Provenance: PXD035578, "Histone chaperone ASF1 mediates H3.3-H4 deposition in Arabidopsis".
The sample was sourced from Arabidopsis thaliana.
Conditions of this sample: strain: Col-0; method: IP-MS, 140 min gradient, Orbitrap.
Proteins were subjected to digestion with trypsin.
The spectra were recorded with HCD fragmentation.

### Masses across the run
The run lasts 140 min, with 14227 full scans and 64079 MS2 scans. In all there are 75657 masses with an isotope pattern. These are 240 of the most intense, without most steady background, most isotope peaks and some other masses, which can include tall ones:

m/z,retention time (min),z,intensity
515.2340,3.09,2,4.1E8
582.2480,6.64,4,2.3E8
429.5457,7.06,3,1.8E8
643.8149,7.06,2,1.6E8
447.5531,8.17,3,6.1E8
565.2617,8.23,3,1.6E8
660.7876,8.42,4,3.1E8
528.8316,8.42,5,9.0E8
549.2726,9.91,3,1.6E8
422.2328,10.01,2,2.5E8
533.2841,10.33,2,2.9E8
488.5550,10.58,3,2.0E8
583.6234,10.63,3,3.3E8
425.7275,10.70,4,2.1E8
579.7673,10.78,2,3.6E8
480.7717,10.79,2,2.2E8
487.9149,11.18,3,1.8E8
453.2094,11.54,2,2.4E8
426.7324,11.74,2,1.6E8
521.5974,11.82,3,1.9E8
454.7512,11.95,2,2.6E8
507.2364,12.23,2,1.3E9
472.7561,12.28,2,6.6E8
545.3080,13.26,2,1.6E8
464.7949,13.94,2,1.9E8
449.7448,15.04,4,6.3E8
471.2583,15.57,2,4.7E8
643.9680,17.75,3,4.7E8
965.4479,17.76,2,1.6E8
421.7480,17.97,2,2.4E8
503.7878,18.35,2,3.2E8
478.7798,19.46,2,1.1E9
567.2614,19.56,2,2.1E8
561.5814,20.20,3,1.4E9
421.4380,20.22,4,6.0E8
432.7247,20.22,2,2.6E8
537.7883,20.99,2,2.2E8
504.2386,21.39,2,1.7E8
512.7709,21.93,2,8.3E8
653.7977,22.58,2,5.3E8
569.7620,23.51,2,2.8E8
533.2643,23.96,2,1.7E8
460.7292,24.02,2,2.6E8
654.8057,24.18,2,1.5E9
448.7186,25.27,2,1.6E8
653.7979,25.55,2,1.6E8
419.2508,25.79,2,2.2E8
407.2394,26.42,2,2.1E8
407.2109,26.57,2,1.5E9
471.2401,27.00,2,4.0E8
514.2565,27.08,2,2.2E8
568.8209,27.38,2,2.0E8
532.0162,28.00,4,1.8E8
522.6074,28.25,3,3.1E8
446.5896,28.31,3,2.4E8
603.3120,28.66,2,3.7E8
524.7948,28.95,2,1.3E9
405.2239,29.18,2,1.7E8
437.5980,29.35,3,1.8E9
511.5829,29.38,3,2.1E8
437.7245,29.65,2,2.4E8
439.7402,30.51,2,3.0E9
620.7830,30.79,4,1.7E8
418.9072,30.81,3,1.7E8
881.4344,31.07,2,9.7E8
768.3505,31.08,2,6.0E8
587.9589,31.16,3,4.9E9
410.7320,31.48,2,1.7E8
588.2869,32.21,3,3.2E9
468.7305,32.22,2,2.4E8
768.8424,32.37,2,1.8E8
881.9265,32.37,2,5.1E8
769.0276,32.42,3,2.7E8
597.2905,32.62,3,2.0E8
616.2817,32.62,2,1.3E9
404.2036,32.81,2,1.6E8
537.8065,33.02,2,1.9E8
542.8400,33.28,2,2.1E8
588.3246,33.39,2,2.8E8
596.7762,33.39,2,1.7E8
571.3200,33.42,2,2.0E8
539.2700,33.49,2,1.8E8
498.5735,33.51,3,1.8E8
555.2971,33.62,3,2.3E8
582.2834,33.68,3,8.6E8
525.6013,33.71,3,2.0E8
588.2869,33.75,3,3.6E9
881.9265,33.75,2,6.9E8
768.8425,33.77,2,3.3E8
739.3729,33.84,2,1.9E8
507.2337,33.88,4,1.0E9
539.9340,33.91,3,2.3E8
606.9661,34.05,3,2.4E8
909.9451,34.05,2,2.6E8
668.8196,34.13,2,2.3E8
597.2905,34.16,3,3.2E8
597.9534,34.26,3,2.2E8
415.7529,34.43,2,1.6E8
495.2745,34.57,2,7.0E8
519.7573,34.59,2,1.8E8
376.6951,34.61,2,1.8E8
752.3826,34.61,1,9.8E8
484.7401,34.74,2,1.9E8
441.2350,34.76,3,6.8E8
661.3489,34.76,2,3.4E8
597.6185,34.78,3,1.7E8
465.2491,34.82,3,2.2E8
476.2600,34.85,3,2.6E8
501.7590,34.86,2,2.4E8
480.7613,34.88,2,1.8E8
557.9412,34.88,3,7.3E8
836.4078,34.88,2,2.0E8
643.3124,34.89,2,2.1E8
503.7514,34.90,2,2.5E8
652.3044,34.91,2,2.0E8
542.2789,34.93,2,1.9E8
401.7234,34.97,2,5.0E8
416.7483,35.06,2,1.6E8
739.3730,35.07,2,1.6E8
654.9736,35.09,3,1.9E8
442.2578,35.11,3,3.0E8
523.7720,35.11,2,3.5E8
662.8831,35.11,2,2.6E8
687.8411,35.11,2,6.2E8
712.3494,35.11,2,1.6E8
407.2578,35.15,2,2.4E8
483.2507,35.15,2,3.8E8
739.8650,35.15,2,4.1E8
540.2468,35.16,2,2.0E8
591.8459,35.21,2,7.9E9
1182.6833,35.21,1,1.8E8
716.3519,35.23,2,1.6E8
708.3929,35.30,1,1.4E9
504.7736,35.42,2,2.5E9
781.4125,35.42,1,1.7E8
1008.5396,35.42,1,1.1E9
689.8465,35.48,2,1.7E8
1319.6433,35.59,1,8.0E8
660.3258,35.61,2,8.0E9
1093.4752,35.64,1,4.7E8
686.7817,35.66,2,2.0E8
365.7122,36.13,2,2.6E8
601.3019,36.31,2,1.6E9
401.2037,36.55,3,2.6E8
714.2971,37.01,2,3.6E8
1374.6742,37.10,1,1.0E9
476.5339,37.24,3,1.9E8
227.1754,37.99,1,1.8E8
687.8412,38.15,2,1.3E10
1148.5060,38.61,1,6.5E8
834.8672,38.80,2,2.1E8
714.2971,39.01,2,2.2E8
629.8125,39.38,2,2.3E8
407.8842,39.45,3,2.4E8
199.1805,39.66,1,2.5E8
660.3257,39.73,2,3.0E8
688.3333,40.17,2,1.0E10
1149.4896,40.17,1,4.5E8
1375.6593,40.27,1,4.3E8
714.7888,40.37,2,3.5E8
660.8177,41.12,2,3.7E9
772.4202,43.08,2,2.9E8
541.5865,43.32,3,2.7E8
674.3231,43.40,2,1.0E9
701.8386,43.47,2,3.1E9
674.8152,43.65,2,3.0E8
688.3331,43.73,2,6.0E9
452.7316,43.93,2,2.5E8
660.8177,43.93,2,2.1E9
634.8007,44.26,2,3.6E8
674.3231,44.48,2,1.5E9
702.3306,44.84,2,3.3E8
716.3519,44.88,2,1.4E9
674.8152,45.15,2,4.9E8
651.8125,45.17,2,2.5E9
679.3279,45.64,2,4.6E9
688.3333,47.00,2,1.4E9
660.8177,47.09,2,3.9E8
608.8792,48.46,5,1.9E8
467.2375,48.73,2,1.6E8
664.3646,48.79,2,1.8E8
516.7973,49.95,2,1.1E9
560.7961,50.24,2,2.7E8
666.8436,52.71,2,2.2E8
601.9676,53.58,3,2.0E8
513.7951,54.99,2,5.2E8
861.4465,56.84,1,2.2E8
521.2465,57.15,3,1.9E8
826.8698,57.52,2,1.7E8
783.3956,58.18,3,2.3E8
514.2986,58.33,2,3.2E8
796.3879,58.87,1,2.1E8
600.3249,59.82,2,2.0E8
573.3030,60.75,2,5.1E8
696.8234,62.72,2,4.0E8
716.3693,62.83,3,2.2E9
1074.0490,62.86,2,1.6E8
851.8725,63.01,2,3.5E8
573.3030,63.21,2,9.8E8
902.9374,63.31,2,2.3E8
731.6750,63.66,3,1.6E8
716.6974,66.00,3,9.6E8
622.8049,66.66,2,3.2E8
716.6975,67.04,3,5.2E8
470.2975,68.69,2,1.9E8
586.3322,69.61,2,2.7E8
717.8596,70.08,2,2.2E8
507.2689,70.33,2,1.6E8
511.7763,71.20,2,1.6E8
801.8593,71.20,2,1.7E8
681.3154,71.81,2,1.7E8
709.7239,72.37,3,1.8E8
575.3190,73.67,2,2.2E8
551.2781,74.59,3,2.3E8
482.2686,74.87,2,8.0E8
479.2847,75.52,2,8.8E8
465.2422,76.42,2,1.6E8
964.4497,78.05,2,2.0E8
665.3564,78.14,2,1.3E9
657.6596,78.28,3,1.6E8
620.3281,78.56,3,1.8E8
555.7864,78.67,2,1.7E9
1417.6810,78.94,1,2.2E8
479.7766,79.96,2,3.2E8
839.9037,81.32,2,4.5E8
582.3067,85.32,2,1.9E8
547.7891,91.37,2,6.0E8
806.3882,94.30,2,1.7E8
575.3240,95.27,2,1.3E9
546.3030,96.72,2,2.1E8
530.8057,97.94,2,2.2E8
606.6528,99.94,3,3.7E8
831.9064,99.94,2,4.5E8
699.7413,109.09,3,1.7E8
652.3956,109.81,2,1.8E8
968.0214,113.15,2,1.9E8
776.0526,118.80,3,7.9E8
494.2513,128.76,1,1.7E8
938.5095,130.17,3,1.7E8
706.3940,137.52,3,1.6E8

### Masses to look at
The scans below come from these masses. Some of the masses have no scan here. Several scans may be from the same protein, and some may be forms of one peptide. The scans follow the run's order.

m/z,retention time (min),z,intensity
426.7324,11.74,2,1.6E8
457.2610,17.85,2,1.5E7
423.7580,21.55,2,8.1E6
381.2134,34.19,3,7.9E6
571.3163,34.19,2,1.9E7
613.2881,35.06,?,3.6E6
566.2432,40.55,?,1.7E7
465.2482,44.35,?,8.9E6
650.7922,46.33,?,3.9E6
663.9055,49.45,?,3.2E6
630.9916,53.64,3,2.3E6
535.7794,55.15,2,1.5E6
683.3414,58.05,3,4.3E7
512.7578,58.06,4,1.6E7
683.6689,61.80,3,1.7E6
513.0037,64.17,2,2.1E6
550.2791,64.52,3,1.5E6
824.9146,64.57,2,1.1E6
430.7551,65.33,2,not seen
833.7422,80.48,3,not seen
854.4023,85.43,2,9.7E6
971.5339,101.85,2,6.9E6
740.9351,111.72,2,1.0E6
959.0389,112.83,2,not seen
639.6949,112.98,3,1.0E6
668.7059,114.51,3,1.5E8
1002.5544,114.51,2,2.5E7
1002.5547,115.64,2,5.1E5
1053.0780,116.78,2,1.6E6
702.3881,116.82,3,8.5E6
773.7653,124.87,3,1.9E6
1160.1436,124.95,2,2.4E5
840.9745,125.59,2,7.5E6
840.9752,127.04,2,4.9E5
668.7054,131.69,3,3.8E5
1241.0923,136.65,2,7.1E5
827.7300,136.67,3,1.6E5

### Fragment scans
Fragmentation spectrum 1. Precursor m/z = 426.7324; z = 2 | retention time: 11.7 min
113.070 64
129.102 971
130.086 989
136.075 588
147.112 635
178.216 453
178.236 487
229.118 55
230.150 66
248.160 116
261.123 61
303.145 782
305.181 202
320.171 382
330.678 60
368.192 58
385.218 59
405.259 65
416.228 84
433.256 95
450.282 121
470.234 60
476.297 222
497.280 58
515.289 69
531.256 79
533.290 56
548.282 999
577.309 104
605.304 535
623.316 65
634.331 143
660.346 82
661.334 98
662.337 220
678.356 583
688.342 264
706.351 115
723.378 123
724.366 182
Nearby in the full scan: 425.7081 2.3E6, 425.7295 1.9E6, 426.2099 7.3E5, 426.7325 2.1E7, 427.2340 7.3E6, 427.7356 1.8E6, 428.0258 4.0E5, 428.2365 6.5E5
Candidates, best first:
#1 YRLDGTK	very strong, 99%
What each peak is: 147.112 = y1+, 248.160 = y2+, 305.181 = y3+, 533.290 = y5+, 320.171 = b2+, 433.256 = b3+, 548.282 = b4+, 605.304 = b5+, 706.351 = b6+, 129.102 = y1-H2O+, 130.086 = y1-NH3+, 230.150 = y2-H2O+, 303.145 = b2-NH3+, 416.228 = b3-NH3+, 531.256 = b4-NH3+, 688.342 = b6-H2O+, 405.259 = a3+, 577.309 = a5+, 678.356 = a6+, 229.118 = int(LD), 385.218 = int(RLD), 136.075 = imm. Y

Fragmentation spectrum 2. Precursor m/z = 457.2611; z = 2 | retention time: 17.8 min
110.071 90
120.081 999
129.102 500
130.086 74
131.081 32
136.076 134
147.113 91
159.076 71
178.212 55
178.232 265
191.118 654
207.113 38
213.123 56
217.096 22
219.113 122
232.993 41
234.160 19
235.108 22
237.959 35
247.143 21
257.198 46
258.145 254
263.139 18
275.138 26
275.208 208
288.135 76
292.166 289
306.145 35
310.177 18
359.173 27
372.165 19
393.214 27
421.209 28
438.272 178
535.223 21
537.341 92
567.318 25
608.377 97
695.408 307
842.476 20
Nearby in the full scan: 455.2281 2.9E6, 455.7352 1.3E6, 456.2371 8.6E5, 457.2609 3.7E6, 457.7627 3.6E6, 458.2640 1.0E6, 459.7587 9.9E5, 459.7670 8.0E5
Candidates, best first:
#1 AFSAVYKK	very strong, 99%
What each peak is: 147.113 = y1+, 275.208 = y2+, 438.272 = y3+, 537.341 = y4+, 608.377 = y5+, 695.408 = y6+, 842.476 = y7+, 219.113 = b2+, 306.145 = b3+, 129.102 = y1-H2O+, 130.086 = y1-NH3+, 257.198 = y2-H2O+, 288.135 = b3-H2O+, 359.173 = b4-H2O+, 191.118 = a2+, 131.081 = int(SA-CO), 159.076 = int(SA), 207.113 = int(FS-CO), 217.096 = int(FS-H2O), 235.108 = int(FS), 258.145 = int(SAV), 263.139 = int(VY), 292.166 = int(YK), 421.209 = int(SAVY), 120.081 = imm. F, 136.076 = imm. Y

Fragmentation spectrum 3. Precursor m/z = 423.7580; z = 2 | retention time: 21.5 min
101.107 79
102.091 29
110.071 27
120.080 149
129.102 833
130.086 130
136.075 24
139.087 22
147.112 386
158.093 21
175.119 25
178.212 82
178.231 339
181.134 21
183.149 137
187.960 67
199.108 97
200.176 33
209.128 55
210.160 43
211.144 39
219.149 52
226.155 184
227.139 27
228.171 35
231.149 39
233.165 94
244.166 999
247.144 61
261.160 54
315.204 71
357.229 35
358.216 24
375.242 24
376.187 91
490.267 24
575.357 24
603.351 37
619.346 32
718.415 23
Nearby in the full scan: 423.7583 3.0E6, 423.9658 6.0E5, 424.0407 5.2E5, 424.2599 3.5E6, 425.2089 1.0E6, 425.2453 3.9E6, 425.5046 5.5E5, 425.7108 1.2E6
Candidates, best first:
#1 KVFLDPK	very strong, 98%
What each peak is: 147.112 = y1+, 244.166 = y2+, 619.346 = y5+, 718.415 = y6+, 228.171 = b2+, 375.242 = b3+, 603.351 = b5+, 129.102 = y1-H2O+, 130.086 = y1-NH3+, 226.155 = y2-H2O+, 227.139 = y2-NH3+, 210.160 = b2-H2O+, 211.144 = b2-NH3+, 357.229 = b3-H2O+, 358.216 = b3-NH3+, 101.107 = a1+, 200.176 = a2+, 575.357 = a5+, 219.149 = int(VF-CO), 233.165 = int(FL-CO), 247.144 = int(VF), 261.160 = int(FL), 376.187 = int(FLD), 120.080 = imm. F

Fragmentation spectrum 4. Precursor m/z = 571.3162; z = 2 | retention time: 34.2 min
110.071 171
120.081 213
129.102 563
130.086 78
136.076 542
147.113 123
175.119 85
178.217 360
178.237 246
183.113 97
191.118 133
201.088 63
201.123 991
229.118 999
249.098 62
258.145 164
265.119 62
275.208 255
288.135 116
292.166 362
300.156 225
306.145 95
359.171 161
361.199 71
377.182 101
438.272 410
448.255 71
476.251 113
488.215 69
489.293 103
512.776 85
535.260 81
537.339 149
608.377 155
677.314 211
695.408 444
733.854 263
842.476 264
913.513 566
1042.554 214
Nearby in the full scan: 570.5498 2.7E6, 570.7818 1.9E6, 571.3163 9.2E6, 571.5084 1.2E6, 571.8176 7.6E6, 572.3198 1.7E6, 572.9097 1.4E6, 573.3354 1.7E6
Against scan 2, the neutral mass is about 228.11 Da heavier. Recurring here: that scan's y1+, y2+, y3+, y4+, y5+, y6+ and y7+.
Candidates, best first:
#1 VEAFSAVYKK	very strong, 99%
What each peak is: 147.113 = y1+, 275.208 = y2+, 438.272 = y3+, 537.339 = y4+, 608.377 = y5+, 695.408 = y6+, 842.476 = y7+, 913.513 = y8+, 1042.554 = y9+, 229.118 = b2+, 300.156 = b3+, 129.102 = y1-H2O+, 130.086 = y1-NH3+, 448.255 = y8-H2O++, 512.776 = y9-H2O++, 201.123 = a2+, 201.088 = int(EA), 258.145 = int(SAV), 288.135 = int(AFS-H2O), 292.166 = int(YK), 306.145 = int(AFS), 377.182 = int(AFSA), 120.081 = imm. F, 136.076 = imm. Y

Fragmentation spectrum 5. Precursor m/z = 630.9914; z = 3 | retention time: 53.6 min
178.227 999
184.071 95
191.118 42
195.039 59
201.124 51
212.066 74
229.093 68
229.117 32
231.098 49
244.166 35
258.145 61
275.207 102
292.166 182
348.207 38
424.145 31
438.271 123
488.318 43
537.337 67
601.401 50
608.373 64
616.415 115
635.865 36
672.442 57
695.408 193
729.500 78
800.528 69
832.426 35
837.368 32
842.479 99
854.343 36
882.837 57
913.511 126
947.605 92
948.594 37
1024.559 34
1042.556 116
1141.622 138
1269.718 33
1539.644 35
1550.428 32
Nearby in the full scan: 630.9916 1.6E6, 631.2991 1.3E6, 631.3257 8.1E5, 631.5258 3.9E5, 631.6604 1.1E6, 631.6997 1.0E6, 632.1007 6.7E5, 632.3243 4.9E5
Compared with scan 4, the neutral mass is about 749.33 Da heavier. Recurring here: scan 4's y2+, y3+, y4+, y5+, y6+, y7+, y8+ and y9+.
Candidates, best first:
#1 NNTEYKVEAFSAVYKK	very strong, 99%
What each peak is: 275.207 = y2+, 438.271 = y3+, 537.337 = y4+, 608.373 = y5+, 695.408 = y6+, 348.207 = y6++, 842.479 = y7+, 913.511 = y8+, 1042.556 = y9+, 1141.622 = y10+, 1269.718 = y11+, 229.093 = b2+, 212.066 = b2-NH3+, 258.145 = int(SAV)

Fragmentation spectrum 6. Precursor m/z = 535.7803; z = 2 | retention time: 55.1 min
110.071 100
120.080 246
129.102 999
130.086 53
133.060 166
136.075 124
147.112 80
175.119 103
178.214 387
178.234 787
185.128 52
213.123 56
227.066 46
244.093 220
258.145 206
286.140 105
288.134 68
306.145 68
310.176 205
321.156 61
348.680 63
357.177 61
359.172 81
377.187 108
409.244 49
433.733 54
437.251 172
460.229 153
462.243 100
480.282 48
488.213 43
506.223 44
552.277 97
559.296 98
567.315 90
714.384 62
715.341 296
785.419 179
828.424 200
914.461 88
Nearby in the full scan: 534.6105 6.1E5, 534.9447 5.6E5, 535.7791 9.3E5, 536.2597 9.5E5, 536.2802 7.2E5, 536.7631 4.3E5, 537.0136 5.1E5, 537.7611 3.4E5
Candidates, best first:
#1 (cam)-VEAFSAVYK	strong, 90%
What each peak is: 147.112 = y1+, 310.176 = y2+, 409.244 = y3+, 480.282 = y4+, 567.315 = y5+, 714.384 = y6+, 785.419 = y7+, 914.461 = y8+, 286.140 = b2+, 357.177 = b3+, 130.086 = y1-NH3+, 129.102 = a1+, 258.145 = a2+, 288.134 = int(AFS-H2O), 306.145 = int(AFS), 120.080 = imm. F, 136.075 = imm. Y

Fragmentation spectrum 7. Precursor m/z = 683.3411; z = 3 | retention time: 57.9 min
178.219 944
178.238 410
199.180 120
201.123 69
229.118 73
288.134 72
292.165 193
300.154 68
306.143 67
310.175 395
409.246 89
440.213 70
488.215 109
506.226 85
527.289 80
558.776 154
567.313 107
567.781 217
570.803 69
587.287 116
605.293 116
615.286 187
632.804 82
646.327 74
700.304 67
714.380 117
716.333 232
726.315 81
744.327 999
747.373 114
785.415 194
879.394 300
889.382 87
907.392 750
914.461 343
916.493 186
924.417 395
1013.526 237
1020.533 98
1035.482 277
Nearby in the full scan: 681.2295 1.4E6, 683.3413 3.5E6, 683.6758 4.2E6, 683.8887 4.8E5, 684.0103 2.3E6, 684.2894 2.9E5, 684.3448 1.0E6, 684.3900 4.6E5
Against scan 6, the neutral mass is about 977.46 Da heavier. Recurring here: scan 6's y2+, y3+, y5+, y6+, y7+ and y8+.
Candidates, best first:
#1 ERNNTEYKVEAFSAVYK	very strong, 99%
What each peak is: 310.175 = y2+, 409.246 = y3+, 567.313 = y5+, 714.380 = y6+, 785.415 = y7+, 914.461 = y8+, 1013.526 = y9+, 615.286 = b5+, 744.327 = b6+, 907.392 = b7+, 1035.482 = b8+, 567.781 = b9++, 292.165 = y2-H2O+, 726.315 = b6-H2O+, 889.382 = b7-H2O+, 558.776 = b9-H2O++, 587.287 = a5+, 716.333 = a6+, 879.394 = a7+, 201.123 = int(VE-CO), 229.118 = int(VE), 288.134 = int(AFS-H2O), 300.154 = int(VEA), 306.143 = int(AFS)

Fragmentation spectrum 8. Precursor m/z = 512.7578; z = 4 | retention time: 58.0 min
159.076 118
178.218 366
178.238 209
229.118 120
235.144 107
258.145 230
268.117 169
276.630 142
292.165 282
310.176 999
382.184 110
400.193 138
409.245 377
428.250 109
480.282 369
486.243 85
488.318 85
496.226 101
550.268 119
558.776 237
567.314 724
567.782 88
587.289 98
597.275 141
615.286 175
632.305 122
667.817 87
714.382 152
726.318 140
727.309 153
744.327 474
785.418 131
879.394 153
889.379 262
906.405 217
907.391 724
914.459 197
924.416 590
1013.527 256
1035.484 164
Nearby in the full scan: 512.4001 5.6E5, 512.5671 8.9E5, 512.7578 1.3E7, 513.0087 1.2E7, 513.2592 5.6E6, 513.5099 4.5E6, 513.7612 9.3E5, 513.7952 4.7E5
Same neutral mass as scan 7, in a different charge state and at about the same time. Recurring here: that scan's b9++, y2+, y3+, y5+, y6+, y7+, y8+ and y9+.
Candidates, best first:
#1 ERNNTEYKVEAFSAVYK	very strong, 99%
What each peak is: 310.176 = y2+, 409.245 = y3+, 480.282 = y4+, 567.314 = y5+, 714.382 = y6+, 785.418 = y7+, 914.459 = y8+, 1013.527 = y9+, 400.193 = b3+, 615.286 = b5+, 744.327 = b6+, 907.391 = b7+, 1035.484 = b8+, 567.782 = b9++, 632.305 = b10++, 667.817 = b11++, 292.165 = y2-H2O+, 382.184 = b3-H2O+, 496.226 = b4-H2O+, 597.275 = b5-H2O+, 726.318 = b6-H2O+, 889.379 = b7-H2O+, 558.776 = b9-H2O++, 587.289 = a5+, 879.394 = a7+, 159.076 = int(SA), 229.118 = int(VE), 258.145 = int(SAV), 428.250 = int(KVEA), 486.243 = int(RNNT)

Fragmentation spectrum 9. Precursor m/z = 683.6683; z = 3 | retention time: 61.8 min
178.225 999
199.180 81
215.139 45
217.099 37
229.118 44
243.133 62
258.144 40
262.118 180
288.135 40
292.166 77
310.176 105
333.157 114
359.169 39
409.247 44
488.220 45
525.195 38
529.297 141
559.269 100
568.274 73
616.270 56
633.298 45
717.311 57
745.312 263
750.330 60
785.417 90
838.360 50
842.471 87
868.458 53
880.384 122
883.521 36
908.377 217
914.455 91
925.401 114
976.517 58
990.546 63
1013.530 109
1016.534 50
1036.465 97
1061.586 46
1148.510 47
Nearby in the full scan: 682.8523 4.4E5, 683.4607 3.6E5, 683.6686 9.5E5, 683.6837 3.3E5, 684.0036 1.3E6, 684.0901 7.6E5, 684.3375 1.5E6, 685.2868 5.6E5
Against scan 8, this peptide measures about 0.98 Da heavier. Shared peaks include scan 8's y2+, y3+, y7+, y8+ and y9+. Shifted by that mass, divided by the ion's charge: that scan's b5+ to 616.270, b6+ to 745.312, b7+ to 908.377, b8+ to 1036.465, b9++ to 568.274.
Candidates, best first:
#1 ERN(deam)NTEYKVEAFSAVYK	weak, 60%
#2 ERNN(deam)TEYKVEAFSAVYK	very weak, 35%
What each peak is for the leading candidate: 310.176 = y2+, 409.247 = y3+, 785.417 = y7+, 914.455 = y8+, 1013.530 = y9+, 616.270 = b5+, 745.312 = b6+, 908.377 = b7+, 1036.465 = b8+, 568.274 = b9++, 292.166 = y2-H2O+, 559.269 = b9-H2O++, 880.384 = a7+, 258.144 = int(SAV)

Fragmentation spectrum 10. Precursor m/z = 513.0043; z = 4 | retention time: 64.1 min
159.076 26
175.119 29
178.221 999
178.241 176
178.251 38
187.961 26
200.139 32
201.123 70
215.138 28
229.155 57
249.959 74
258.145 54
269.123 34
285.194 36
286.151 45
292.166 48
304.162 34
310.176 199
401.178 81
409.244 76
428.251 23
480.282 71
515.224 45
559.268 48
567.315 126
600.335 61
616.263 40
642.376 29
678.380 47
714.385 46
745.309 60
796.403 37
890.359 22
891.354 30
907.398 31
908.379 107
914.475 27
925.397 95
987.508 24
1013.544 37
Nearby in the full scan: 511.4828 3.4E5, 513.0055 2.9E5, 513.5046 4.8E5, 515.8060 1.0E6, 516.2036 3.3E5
Relative to scan 8, the neutral mass is about 0.99 Da heavier. Recurring here: scan 8's y2+, y3+, y4+, y5+, y6+, y8+ and y9+. Moved by the same mass: scan 8's b3+ to 401.178, b5+ to 616.263, b6+ to 745.309, b7+ to 908.379.
Candidates, best first:
#1 ERN(deam)NTEYKVEAFSAVYK	moderate, 80%
#2 ERNN(deam)TEYKVEAFSAVYK	very weak, 15%
What each peak is for the leading candidate: 310.176 = y2+, 409.244 = y3+, 480.282 = y4+, 567.315 = y5+, 714.385 = y6+, 914.475 = y8+, 1013.544 = y9+, 286.151 = b2+, 401.178 = b3+, 515.224 = b4+, 616.263 = b5+, 745.309 = b6+, 908.379 = b7+, 292.166 = y2-H2O+, 269.123 = b2-NH3+, 890.359 = b7-H2O+, 891.354 = b7-NH3+, 559.268 = b9-H2O++, 258.145 = int(SAV), 428.251 = int(KVEA)

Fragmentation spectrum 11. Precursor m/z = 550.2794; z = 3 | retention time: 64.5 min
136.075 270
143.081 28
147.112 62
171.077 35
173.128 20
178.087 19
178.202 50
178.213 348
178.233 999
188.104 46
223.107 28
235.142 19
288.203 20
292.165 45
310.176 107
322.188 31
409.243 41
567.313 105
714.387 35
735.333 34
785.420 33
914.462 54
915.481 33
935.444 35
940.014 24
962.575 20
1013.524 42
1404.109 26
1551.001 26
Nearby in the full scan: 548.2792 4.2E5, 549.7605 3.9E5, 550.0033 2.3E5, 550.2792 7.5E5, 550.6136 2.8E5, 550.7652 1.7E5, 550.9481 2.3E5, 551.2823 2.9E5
Against scan 7, the neutral mass is about 399.19 Da lighter. The peaks in common include scan 7's y2+, y3+, y5+, y6+, y7+, y8+ and y9+.
Candidates, best first:
#1 NTEYKVEAFSAVYK	very strong, 99%
What each peak is: 147.112 = y1+, 310.176 = y2+, 409.243 = y3+, 567.313 = y5+, 714.387 = y6+, 785.420 = y7+, 914.462 = y8+, 1013.524 = y9+, 935.444 = b8+, 292.165 = y2-H2O+, 188.104 = a2+, 136.075 = imm. Y

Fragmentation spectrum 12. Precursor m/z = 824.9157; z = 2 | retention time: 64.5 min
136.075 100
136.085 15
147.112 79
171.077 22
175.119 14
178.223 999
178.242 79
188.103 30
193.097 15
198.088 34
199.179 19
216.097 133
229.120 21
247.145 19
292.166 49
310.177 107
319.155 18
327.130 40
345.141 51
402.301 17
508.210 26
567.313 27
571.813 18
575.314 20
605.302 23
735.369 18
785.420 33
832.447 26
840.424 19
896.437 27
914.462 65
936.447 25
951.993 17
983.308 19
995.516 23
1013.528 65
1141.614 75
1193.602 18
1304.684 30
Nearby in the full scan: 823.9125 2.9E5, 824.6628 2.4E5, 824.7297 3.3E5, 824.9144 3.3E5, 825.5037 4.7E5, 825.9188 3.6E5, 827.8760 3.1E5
The same neutral mass as scan 11, in a different charge state and at about the same time. The peaks in common include scan 11's y1+, y2+, y5+, y7+, y8+ and y9+.
Candidates, best first:
#1 NTEYKVEAFSAVYK	very strong, 99%
What each peak is: 147.112 = y1+, 310.177 = y2+, 567.313 = y5+, 785.420 = y7+, 914.462 = y8+, 1013.528 = y9+, 1141.614 = y10+, 1304.684 = y11+, 216.097 = b2+, 345.141 = b3+, 508.210 = b4+, 735.369 = b6+, 292.166 = y2-H2O+, 995.516 = y9-H2O+, 198.088 = b2-H2O+, 327.130 = b3-H2O+, 188.103 = a2+, 136.075 = imm. Y

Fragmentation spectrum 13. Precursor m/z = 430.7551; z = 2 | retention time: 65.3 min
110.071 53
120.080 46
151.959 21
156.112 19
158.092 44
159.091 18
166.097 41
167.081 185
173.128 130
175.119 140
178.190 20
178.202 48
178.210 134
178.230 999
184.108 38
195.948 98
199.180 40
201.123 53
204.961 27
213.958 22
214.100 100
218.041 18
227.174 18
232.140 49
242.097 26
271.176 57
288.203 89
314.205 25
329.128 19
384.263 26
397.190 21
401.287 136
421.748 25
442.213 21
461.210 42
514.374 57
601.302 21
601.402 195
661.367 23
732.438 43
Candidates, best first:
#1 QMSLLLR	very strong, 98%
What each peak is: 175.119 = y1+, 288.203 = y2+, 401.287 = y3+, 514.374 = y4+, 601.402 = y5+, 732.438 = y6+, 158.092 = y1-NH3+, 271.176 = y2-NH3+, 384.263 = y3-NH3+, 242.097 = b2-H2O+, 329.128 = b3-H2O+, 442.213 = b4-H2O+, 421.748 = p-H2O++, 314.205 = int(SLL)

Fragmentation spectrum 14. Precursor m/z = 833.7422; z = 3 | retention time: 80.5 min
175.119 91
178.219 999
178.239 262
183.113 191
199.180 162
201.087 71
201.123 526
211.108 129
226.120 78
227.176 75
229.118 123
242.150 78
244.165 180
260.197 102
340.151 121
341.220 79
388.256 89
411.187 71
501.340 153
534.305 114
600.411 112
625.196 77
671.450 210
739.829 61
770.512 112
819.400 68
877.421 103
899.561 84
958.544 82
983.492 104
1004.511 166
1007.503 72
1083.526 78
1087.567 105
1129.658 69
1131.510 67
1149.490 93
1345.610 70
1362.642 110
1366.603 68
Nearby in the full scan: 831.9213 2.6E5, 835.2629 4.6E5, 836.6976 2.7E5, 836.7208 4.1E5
Candidates, best first: no confident match

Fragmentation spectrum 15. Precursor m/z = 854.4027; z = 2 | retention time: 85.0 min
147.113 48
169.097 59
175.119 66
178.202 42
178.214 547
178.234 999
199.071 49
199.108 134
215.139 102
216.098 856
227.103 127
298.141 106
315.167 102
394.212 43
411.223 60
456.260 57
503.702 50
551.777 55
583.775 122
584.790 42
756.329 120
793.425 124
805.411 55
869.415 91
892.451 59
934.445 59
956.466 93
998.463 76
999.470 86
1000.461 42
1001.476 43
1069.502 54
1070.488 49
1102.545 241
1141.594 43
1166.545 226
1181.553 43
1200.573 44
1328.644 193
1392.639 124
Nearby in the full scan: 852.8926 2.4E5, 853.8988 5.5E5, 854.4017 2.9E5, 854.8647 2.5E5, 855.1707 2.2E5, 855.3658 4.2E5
Candidates, best first: unassigned

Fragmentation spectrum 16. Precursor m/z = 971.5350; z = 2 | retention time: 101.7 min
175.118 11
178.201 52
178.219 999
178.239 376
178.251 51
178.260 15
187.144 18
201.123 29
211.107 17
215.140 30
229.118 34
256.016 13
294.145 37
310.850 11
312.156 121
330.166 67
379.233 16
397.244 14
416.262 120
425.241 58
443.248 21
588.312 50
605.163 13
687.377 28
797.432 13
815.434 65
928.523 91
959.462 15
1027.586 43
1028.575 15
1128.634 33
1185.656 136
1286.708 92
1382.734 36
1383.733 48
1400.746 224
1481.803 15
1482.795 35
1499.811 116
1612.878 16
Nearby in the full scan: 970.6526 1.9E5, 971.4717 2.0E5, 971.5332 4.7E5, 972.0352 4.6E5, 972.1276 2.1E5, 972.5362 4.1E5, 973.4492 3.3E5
Candidates, best first:
#1 EVTIVNTGTVLQVGDGIAR	very strong, 99%
What each peak is: 175.118 = y1+, 416.262 = y4+, 588.312 = y6+, 687.377 = y7+, 815.434 = y8+, 928.523 = y9+, 1027.586 = y10+, 1128.634 = y11+, 1185.656 = y12+, 1286.708 = y13+, 1400.746 = y14+, 1499.811 = y15+, 1612.878 = y16+, 229.118 = b2+, 330.166 = b3+, 443.248 = b4+, 797.432 = y8-H2O+, 1382.734 = y14-H2O+, 1383.733 = y14-NH3+, 1481.803 = y15-H2O+, 1482.795 = y15-NH3+, 211.107 = b2-H2O+, 312.156 = b3-H2O+, 425.241 = b4-H2O+, 201.123 = a2+, 187.144 = int(TI-CO), 215.140 = int(TI)

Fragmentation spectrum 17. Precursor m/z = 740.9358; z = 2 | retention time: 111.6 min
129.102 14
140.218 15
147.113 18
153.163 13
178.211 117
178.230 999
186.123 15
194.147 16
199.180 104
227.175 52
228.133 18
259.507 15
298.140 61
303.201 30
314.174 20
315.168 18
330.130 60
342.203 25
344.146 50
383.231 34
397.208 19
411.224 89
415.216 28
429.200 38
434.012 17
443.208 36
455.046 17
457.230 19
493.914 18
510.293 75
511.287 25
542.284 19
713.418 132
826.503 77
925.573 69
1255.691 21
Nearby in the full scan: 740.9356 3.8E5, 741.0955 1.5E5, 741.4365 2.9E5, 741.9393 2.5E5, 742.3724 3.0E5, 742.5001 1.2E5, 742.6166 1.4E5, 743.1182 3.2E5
Candidates, best first:
#1 ILDDVVLPAEIVGK	very strong, 99%
What each peak is: 147.113 = y1+, 303.201 = y3+, 713.418 = y7+, 826.503 = y8+, 925.573 = y9+, 227.175 = b2+, 342.203 = b3+, 457.230 = b4+, 129.102 = y1-H2O+, 186.123 = y2-H2O+, 199.180 = a2+, 298.140 = int(PAE), 314.174 = int(DVV), 330.130 = int(DDV), 344.146 = int(LDD), 411.224 = int(LPAE), 429.200 = int(DDVV), 510.293 = int(PAEIV)

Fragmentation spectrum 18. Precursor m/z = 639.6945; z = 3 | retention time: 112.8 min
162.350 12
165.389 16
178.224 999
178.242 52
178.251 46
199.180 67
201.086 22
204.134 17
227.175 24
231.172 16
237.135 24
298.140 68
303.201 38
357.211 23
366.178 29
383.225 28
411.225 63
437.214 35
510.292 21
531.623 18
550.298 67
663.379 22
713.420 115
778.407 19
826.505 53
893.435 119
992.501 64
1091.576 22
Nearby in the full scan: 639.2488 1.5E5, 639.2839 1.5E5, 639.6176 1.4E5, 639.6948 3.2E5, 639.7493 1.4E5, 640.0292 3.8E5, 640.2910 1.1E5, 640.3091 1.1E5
Compared with scan 17, this peptide measures about 436.20 Da heavier. Shared peaks include scan 17's y3+, y7+ and y8+. Moved by the same mass: scan 17's b2+ to 663.379 (b6+ here), b3+ to 778.407 (b7+ here), b4+ to 893.435 (b8+ here).
Candidates, best first:
#1 VHEAILDDVVLPAEIVGK	very strong, 99%
What each peak is: 204.134 = y2+, 303.201 = y3+, 713.420 = y7+, 357.211 = y7++, 826.505 = y8+, 237.135 = b2+, 366.178 = b3+, 437.214 = b4+, 550.298 = b5+, 663.379 = b6+, 778.407 = b7+, 893.435 = b8+, 992.501 = b9+, 1091.576 = b10+, 298.140 = int(PAE), 411.225 = int(LPAE), 510.292 = int(PAEIV)

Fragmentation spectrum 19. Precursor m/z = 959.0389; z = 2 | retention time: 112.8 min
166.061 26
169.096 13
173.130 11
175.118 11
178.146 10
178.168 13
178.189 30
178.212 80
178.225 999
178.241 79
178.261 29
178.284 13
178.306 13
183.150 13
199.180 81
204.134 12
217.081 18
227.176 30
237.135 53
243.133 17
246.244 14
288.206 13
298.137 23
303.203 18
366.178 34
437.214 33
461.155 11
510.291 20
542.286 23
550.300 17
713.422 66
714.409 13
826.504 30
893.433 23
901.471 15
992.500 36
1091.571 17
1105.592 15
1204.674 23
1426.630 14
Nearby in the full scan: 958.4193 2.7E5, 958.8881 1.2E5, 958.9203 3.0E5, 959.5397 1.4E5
The same neutral mass as scan 18, at another charge and at about the same time. The peaks in common include scan 18's b5+, b8+, b9+, b10+, y2+, y3+, y7+ and y8+.
Candidates, best first:
#1 VHEAILDDVVLPAEIVGK	very strong, 99%
What each peak is: 204.134 = y2+, 303.203 = y3+, 713.422 = y7+, 826.504 = y8+, 237.135 = b2+, 366.178 = b3+, 437.214 = b4+, 550.300 = b5+, 893.433 = b8+, 992.500 = b9+, 1091.571 = b10+, 1204.674 = b11+

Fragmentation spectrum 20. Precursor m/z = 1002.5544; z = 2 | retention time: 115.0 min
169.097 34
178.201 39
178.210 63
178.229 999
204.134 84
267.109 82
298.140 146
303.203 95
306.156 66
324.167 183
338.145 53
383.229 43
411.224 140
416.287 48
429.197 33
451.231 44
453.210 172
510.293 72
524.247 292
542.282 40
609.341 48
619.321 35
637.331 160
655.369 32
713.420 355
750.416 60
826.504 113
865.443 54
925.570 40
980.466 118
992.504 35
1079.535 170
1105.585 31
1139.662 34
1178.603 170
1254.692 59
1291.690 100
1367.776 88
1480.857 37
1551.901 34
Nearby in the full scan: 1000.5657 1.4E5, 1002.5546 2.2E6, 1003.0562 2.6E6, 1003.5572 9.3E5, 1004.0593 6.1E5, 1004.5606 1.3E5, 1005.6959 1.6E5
Relative to scan 19, this peptide measures about 87.03 Da heavier. The peaks in common include that scan's y2+, y3+, y7+ and y8+. Shifted by that mass: that scan's b2+ to 324.167 (b3+ here), b3+ to 453.210 (b4+ here), b4+ to 524.247 (b5+ here), b5+ to 637.331 (b6+ here), b8+ to 980.466 (b9+ here).
Candidates, best first:
#1 SVHEAILDDVVLPAEIVGK	very strong, 99%
What each peak is: 204.134 = y2+, 303.203 = y3+, 416.287 = y4+, 713.420 = y7+, 826.504 = y8+, 925.570 = y9+, 1139.662 = y11+, 1254.692 = y12+, 1367.776 = y13+, 1480.857 = y14+, 1551.901 = y15+, 324.167 = b3+, 453.210 = b4+, 524.247 = b5+, 637.331 = b6+, 750.416 = b7+, 865.443 = b8+, 980.466 = b9+, 1079.535 = b10+, 1178.603 = b11+, 1291.690 = b12+, 169.097 = b2-H2O+, 306.156 = b3-H2O+, 619.321 = b6-H2O+, 267.109 = int(HE), 298.140 = int(PAE), 338.145 = int(HEA), 411.224 = int(LPAE), 429.197 = int(DDVV), 451.231 = int(HEAI), 510.293 = int(PAEIV)

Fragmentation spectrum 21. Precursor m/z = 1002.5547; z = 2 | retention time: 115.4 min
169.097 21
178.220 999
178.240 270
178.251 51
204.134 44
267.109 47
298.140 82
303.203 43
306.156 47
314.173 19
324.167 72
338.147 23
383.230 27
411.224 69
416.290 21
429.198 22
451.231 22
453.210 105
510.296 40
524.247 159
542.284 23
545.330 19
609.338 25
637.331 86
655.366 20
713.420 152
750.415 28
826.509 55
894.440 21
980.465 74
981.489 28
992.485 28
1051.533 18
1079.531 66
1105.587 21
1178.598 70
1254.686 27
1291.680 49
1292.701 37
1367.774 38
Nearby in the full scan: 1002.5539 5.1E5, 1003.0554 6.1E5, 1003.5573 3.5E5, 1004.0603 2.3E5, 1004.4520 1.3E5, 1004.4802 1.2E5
Same precursor as scan 20 and at about the same time. Recurring here: that scan's b12+, y2+, y3+, y4+, y7+, y8+, y12+ and y13+.
Candidates, best first:
#1 SVHEAILDDVVLPAEIVGK	very strong, 99%
What each peak is: 204.134 = y2+, 303.203 = y3+, 416.290 = y4+, 545.330 = y5+, 713.420 = y7+, 826.509 = y8+, 1254.686 = y12+, 1367.774 = y13+, 324.167 = b3+, 453.210 = b4+, 524.247 = b5+, 637.331 = b6+, 750.415 = b7+, 980.465 = b9+, 1079.531 = b10+, 1178.598 = b11+, 1291.680 = b12+, 169.097 = b2-H2O+, 306.156 = b3-H2O+, 609.338 = a6+, 298.140 = int(PAE), 314.173 = int(EAI), 338.147 = int(HEA), 411.224 = int(LPAE), 429.198 = int(DDVV), 451.231 = int(HEAI), 510.296 = int(PAEIV)

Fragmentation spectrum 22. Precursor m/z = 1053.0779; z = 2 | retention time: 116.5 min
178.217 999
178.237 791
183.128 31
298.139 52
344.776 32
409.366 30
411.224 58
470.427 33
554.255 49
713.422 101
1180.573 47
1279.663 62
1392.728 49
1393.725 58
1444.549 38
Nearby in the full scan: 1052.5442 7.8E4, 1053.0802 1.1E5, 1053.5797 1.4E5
Compared with scan 21, the neutral mass is about 101.05 Da heavier. Shared peaks include scan 21's y7+. Moved by the same mass: scan 21's b4+ to 554.255 (b5+ here), b10+ to 1180.573 (b11+ here), b11+ to 1279.663 (b12+ here), b12+ to 1392.728 (b13+ here).
Candidates, best first:
#1 TSVHEAILDDVVLPAEIVGK	weak, 60%
#2 none of these	weak, 40%
What each peak is: 713.422 = y7+, 554.255 = b5+, 1180.573 = b11+, 1279.663 = b12+, 1392.728 = b13+, 1393.725 = b13+ isotope

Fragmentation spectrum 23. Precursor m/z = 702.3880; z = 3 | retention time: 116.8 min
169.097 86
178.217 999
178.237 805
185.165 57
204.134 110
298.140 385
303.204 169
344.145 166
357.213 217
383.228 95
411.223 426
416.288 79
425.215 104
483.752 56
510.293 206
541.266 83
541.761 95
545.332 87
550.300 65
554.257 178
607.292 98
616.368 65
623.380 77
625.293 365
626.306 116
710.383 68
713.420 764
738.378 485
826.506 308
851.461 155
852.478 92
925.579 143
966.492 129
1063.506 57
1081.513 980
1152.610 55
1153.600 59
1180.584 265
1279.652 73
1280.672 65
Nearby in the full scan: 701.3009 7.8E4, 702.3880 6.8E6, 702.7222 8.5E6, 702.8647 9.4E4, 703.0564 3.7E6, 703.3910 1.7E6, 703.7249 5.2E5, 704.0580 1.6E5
Compared with scan 21, this peptide measures about 101.05 Da heavier. Shared peaks include scan 21's y2+, y3+, y4+, y5+, y7+ and y8+. Moved by the same mass: that scan's b3+ to 425.215 (b4+ here), b4+ to 554.257 (b5+ here), b5+ to 625.293 (b6+ here), b6+ to 738.378 (b7+ here), b7+ to 851.461 (b8+ here).
Candidates, best first:
#1 TSVHEAILDDVVLPAEIVGK	very strong, 99%
What each peak is: 204.134 = y2+, 303.204 = y3+, 416.288 = y4+, 545.332 = y5+, 616.368 = y6+, 713.420 = y7+, 357.213 = y7++, 826.506 = y8+, 925.579 = y9+, 425.215 = b4+, 554.257 = b5+, 625.293 = b6+, 738.378 = b7+, 851.461 = b8+, 966.492 = b9+, 483.752 = b9++, 1081.513 = b10+, 541.266 = b10++, 1180.584 = b11+, 1279.652 = b12+, 607.292 = b6-H2O+, 1063.506 = b10-H2O+, 710.383 = a7+, 169.097 = int(PA), 298.140 = int(PAE), 344.145 = int(LDD), 411.223 = int(LPAE), 510.293 = int(PAEIV)

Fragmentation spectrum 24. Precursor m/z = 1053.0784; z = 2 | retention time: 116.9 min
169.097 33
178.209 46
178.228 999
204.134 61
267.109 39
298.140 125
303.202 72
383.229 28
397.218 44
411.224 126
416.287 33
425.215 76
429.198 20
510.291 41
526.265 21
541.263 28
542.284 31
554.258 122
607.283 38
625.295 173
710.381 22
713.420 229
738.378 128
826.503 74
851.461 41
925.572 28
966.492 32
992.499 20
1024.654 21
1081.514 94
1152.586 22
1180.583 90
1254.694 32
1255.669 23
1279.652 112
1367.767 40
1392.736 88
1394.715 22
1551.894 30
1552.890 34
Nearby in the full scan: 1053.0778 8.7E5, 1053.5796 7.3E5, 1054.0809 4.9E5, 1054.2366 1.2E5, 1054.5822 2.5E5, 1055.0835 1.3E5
The same neutral mass as scan 23, in a different charge state and at about the same time. Shared peaks include that scan's b11+, b12+, y2+, y3+, y4+, y7+, y8+ and y9+.
Candidates, best first:
#1 TSVHEAILDDVVLPAEIVGK	very strong, 99%
What each peak is: 204.134 = y2+, 303.202 = y3+, 416.287 = y4+, 713.420 = y7+, 826.503 = y8+, 925.572 = y9+, 1254.694 = y12+, 1367.767 = y13+, 1551.894 = y15+, 425.215 = b4+, 554.258 = b5+, 625.295 = b6+, 738.378 = b7+, 851.461 = b8+, 966.492 = b9+, 1081.514 = b10+, 541.263 = b10++, 1180.583 = b11+, 1279.652 = b12+, 1392.736 = b13+, 607.283 = b6-H2O+, 397.218 = a4+, 526.265 = a5+, 710.381 = a7+, 1152.586 = a11+, 169.097 = int(PA), 267.109 = int(HE), 298.140 = int(PAE), 411.224 = int(LPAE), 429.198 = int(DDVV), 510.291 = int(PAEIV), 1552.890 = y15+ isotope

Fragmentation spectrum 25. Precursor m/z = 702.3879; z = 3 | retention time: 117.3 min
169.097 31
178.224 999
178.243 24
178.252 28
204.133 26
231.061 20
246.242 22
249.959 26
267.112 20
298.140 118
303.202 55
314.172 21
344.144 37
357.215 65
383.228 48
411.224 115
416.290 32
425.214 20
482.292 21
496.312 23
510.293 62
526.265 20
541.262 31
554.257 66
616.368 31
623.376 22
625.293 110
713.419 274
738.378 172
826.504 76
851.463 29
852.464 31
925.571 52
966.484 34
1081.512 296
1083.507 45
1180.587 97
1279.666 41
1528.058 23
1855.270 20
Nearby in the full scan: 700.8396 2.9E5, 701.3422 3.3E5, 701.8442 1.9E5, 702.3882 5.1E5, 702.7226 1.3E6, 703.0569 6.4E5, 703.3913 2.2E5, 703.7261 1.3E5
The same precursor as scan 23 and at about the same time. The peaks in common include that scan's y2+, y3+, y4+, y6+, y7+, y7++, y8+ and y9+.
Candidates, best first:
#1 TSVHEAILDDVVLPAEIVGK	very strong, 99%
What each peak is: 204.133 = y2+, 303.202 = y3+, 416.290 = y4+, 616.368 = y6+, 713.419 = y7+, 357.215 = y7++, 826.504 = y8+, 925.571 = y9+, 425.214 = b4+, 554.257 = b5+, 625.293 = b6+, 738.378 = b7+, 851.463 = b8+, 966.484 = b9+, 1081.512 = b10+, 541.262 = b10++, 1180.587 = b11+, 1279.666 = b12+, 526.265 = a5+, 169.097 = int(PA), 231.061 = int(DD), 298.140 = int(PAE), 314.172 = int(EAI), 344.144 = int(LDD), 411.224 = int(LPAE), 510.293 = int(PAEIV), 852.464 = b8+ isotope

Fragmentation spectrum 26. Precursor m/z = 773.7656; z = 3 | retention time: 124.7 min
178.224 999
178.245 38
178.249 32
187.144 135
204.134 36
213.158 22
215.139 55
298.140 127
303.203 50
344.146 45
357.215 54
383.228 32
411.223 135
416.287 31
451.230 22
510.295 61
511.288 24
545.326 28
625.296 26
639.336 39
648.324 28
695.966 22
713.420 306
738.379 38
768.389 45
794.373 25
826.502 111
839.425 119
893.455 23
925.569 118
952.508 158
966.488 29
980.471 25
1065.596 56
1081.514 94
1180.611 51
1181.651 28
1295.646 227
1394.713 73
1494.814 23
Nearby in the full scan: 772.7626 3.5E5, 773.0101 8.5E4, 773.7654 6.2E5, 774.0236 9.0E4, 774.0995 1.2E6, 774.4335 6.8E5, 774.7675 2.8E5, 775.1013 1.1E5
Compared with scan 24, this peptide measures about 214.13 Da heavier. Recurring here: scan 24's y2+, y3+, y4+, y7+, y8+ and y9+. Shifted by that mass: that scan's b5+ to 768.389 (b7+ here), b6+ to 839.425 (b8+ here), b7+ to 952.508 (b9+ here), b8+ to 1065.596 (b10+ here), b9+ to 1180.611 (b11+ here).
Candidates, best first:
#1 TLTSVHEAILDDVVLPAEIVGK	very strong, 99%
What each peak is: 204.134 = y2+, 303.203 = y3+, 416.287 = y4+, 545.326 = y5+, 713.420 = y7+, 357.215 = y7++, 826.502 = y8+, 925.569 = y9+, 215.139 = b2+, 768.389 = b7+, 839.425 = b8+, 952.508 = b9+, 1065.596 = b10+, 1180.611 = b11+, 1295.646 = b12+, 648.324 = b12++, 1394.713 = b13+, 187.144 = a2+, 213.158 = int(VL), 298.140 = int(PAE), 344.146 = int(LDD), 411.223 = int(LPAE), 451.230 = int(HEAI), 510.295 = int(PAEIV)

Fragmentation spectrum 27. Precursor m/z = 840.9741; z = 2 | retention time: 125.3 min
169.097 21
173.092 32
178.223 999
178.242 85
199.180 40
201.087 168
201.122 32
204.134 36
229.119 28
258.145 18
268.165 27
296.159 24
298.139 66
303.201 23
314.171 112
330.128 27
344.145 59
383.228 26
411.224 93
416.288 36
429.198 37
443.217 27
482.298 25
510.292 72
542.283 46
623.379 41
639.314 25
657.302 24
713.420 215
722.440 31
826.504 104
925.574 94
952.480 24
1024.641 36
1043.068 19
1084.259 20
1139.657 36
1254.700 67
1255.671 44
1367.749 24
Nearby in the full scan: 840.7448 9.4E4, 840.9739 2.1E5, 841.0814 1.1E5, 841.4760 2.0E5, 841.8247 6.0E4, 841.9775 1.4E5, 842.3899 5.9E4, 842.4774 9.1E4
Relative to scan 17, this peptide measures about 200.08 Da heavier. Recurring here: scan 17's y3+, y7+, y8+ and y9+. Moved by the same mass: that scan's b3+ to 542.283 (b5+ here), b4+ to 657.302 (b6+ here).
Candidates, best first:
#1 EAILDDVVLPAEIVGK	very strong, 99%
What each peak is: 204.134 = y2+, 303.201 = y3+, 416.288 = y4+, 713.420 = y7+, 826.504 = y8+, 925.574 = y9+, 1024.641 = y10+, 1139.657 = y11+, 1254.700 = y12+, 201.087 = b2+, 314.171 = b3+, 542.283 = b5+, 657.302 = b6+, 296.159 = b3-H2O+, 173.092 = a2+, 298.139 = int(PAE), 330.128 = int(DDV), 344.145 = int(LDD), 411.224 = int(LPAE), 429.198 = int(DDVV), 443.217 = int(LDDV), 510.292 = int(PAEIV)

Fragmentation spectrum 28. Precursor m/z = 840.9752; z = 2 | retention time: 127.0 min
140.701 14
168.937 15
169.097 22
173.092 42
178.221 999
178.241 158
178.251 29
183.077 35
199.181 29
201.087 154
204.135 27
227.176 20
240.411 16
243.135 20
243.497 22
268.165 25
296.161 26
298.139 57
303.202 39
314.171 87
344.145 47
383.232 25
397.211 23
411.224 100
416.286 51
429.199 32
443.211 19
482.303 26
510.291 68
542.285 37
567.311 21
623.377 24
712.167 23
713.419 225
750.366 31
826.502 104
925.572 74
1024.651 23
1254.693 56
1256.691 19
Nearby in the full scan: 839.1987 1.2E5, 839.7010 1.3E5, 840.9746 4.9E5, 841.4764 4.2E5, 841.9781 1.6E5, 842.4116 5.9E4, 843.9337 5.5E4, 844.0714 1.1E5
Same precursor as scan 27, but 2 min later. The peaks in common include scan 27's b5+, y2+, y3+, y4+, y7+, y8+, y9+ and y12+.
Candidates, best first:
#1 EAILDDVVLPAEIVGK	very strong, 99%
What each peak is: 204.135 = y2+, 303.202 = y3+, 416.286 = y4+, 713.419 = y7+, 826.502 = y8+, 925.572 = y9+, 1254.693 = y12+, 201.087 = b2+, 314.171 = b3+, 542.285 = b5+, 183.077 = b2-H2O+, 296.161 = b3-H2O+, 173.092 = a2+, 298.139 = int(PAE), 344.145 = int(LDD), 411.224 = int(LPAE), 429.199 = int(DDVV), 443.211 = int(LDDV), 510.291 = int(PAEIV), 567.311 = int(PAEIVG)

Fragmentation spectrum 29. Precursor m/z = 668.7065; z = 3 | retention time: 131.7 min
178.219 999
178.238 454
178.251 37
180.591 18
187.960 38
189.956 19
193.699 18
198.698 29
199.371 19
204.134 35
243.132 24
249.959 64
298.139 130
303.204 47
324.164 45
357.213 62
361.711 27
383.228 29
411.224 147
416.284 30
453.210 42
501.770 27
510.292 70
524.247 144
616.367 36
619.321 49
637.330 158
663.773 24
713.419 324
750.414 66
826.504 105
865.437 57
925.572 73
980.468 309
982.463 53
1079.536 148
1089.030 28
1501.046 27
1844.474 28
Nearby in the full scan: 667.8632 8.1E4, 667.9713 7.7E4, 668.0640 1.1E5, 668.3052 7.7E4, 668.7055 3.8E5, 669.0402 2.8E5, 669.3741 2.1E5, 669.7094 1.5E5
The same neutral mass as scan 21, in a different charge state, but 16 min later. Shared peaks include scan 21's b7+, b9+, b10+, y2+, y3+, y4+, y7+ and y8+.
Candidates, best first:
#1 SVHEAILDDVVLPAEIVGK	very strong, 99%
What each peak is: 204.134 = y2+, 303.204 = y3+, 416.284 = y4+, 616.367 = y6+, 713.419 = y7+, 357.213 = y7++, 826.504 = y8+, 925.572 = y9+, 324.164 = b3+, 453.210 = b4+, 524.247 = b5+, 637.330 = b6+, 750.414 = b7+, 865.437 = b8+, 980.468 = b9+, 1079.536 = b10+, 619.321 = b6-H2O+, 243.132 = int(EI), 298.139 = int(PAE), 411.224 = int(LPAE), 510.292 = int(PAEIV)

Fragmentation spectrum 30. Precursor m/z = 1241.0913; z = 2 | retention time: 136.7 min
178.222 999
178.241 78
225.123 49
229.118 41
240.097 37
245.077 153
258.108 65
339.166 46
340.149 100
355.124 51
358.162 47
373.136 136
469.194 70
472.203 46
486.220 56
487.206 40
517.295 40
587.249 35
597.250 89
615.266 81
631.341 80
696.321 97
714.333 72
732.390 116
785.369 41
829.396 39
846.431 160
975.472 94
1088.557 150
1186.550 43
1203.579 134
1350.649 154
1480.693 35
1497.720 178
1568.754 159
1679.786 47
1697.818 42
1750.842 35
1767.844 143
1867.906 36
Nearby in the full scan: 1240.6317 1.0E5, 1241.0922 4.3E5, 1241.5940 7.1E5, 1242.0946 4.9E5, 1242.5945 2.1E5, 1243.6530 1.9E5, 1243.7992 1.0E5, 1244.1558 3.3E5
Candidates, best first:
#1 ELDEQVAQAFFDLENTNQELK	very strong, 99%
What each peak is: 517.295 = y4+, 631.341 = y5+, 732.390 = y6+, 846.431 = y7+, 975.472 = y8+, 1088.557 = y9+, 1203.579 = y10+, 1350.649 = y11+, 1497.720 = y12+, 1568.754 = y13+, 1767.844 = y15+, 358.162 = b3+, 487.206 = b4+, 615.266 = b5+, 714.333 = b6+, 785.369 = b7+, 829.396 = y7-NH3+, 1186.550 = y10-NH3+, 1480.693 = y12-NH3+, 1679.786 = y14-NH3+, 1750.842 = y15-NH3+, 225.123 = b2-H2O+, 340.149 = b3-H2O+, 469.194 = b4-H2O+, 597.250 = b5-H2O+, 696.321 = b6-H2O+, 229.118 = int(LD), 240.097 = int(EQ-H2O), 245.077 = int(DE), 258.108 = int(EQ), 355.124 = int(DEQ-H2O), 373.136 = int(DEQ), 472.203 = int(DEQV), 486.220 = int(LDEQ)

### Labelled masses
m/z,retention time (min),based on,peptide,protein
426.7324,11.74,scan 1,YRLDGTK,RPS7A (or a close relative)
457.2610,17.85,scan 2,AFSAVYKK,RPS7A
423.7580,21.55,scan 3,KVFLDPK,RPS7A
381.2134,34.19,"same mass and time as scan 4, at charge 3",VEAFSAVYKK,RPS7A
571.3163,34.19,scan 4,VEAFSAVYKK,RPS7A
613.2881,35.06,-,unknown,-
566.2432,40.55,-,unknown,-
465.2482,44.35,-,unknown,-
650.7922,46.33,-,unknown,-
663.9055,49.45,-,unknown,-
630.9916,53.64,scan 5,NNTEYKVEAFSAVYKK,RPS7A
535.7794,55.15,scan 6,(cam)-VEAFSAVYK,RPS7A
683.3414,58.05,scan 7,ERNNTEYKVEAFSAVYK,RPS7A
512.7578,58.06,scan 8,ERNNTEYKVEAFSAVYK,RPS7A
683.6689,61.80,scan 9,ERN(deam)NTEYKVEAFSAVYK (site uncertain),RPS7A
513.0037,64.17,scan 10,ERN(deam)NTEYKVEAFSAVYK (site uncertain),RPS7A
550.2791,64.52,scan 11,NTEYKVEAFSAVYK,RPS7A
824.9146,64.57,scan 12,NTEYKVEAFSAVYK,RPS7A
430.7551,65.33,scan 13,QMSLLLR,atpA
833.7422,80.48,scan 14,unknown,-
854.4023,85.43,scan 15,unknown,-
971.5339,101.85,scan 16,EVTIVNTGTVLQVGDGIAR,atpA
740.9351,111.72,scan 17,ILDDVVLPAEIVGK,RPS7A
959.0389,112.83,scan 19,VHEAILDDVVLPAEIVGK,RPS7A
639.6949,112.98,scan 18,VHEAILDDVVLPAEIVGK,RPS7A
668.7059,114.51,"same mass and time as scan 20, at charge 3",SVHEAILDDVVLPAEIVGK,RPS7A
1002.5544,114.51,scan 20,SVHEAILDDVVLPAEIVGK,RPS7A
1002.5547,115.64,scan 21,SVHEAILDDVVLPAEIVGK,RPS7A
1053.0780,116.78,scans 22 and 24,TSVHEAILDDVVLPAEIVGK,RPS7A
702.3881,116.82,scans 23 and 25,TSVHEAILDDVVLPAEIVGK,RPS7A
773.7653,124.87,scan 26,TLTSVHEAILDDVVLPAEIVGK,RPS7A
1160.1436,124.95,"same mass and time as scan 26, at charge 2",TLTSVHEAILDDVVLPAEIVGK,RPS7A
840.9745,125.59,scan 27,EAILDDVVLPAEIVGK,RPS7A
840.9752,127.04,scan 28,EAILDDVVLPAEIVGK,RPS7A
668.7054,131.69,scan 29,SVHEAILDDVVLPAEIVGK,RPS7A
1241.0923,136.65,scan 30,ELDEQVAQAFFDLENTNQELK,RPS7A
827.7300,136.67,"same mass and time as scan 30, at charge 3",ELDEQVAQAFFDLENTNQELK,RPS7A

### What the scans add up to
- Scans 1, 2, 3, 4, 5, 6, 7, 8, 9, 10, 11, 12, 17, 18, 19, 20, 21, 23, 24, 25, 26, 27, 28, 29 and 30: 15 peptides of Small ribosomal subunit protein eS7z (RPS7A, Q9C514). These scans cover residues 18-38, 118-139, 143-149 and 152-176 of its 191 residues. 1 of the peptides could also come from a close relative. Scan 22 may belong here too.
- Scans 13 and 16: 2 peptides of ATP synthase subunit alpha, chloroplastic (atpA, P56757). These scans cover residues 23-41 and 273-279 of its 507 residues.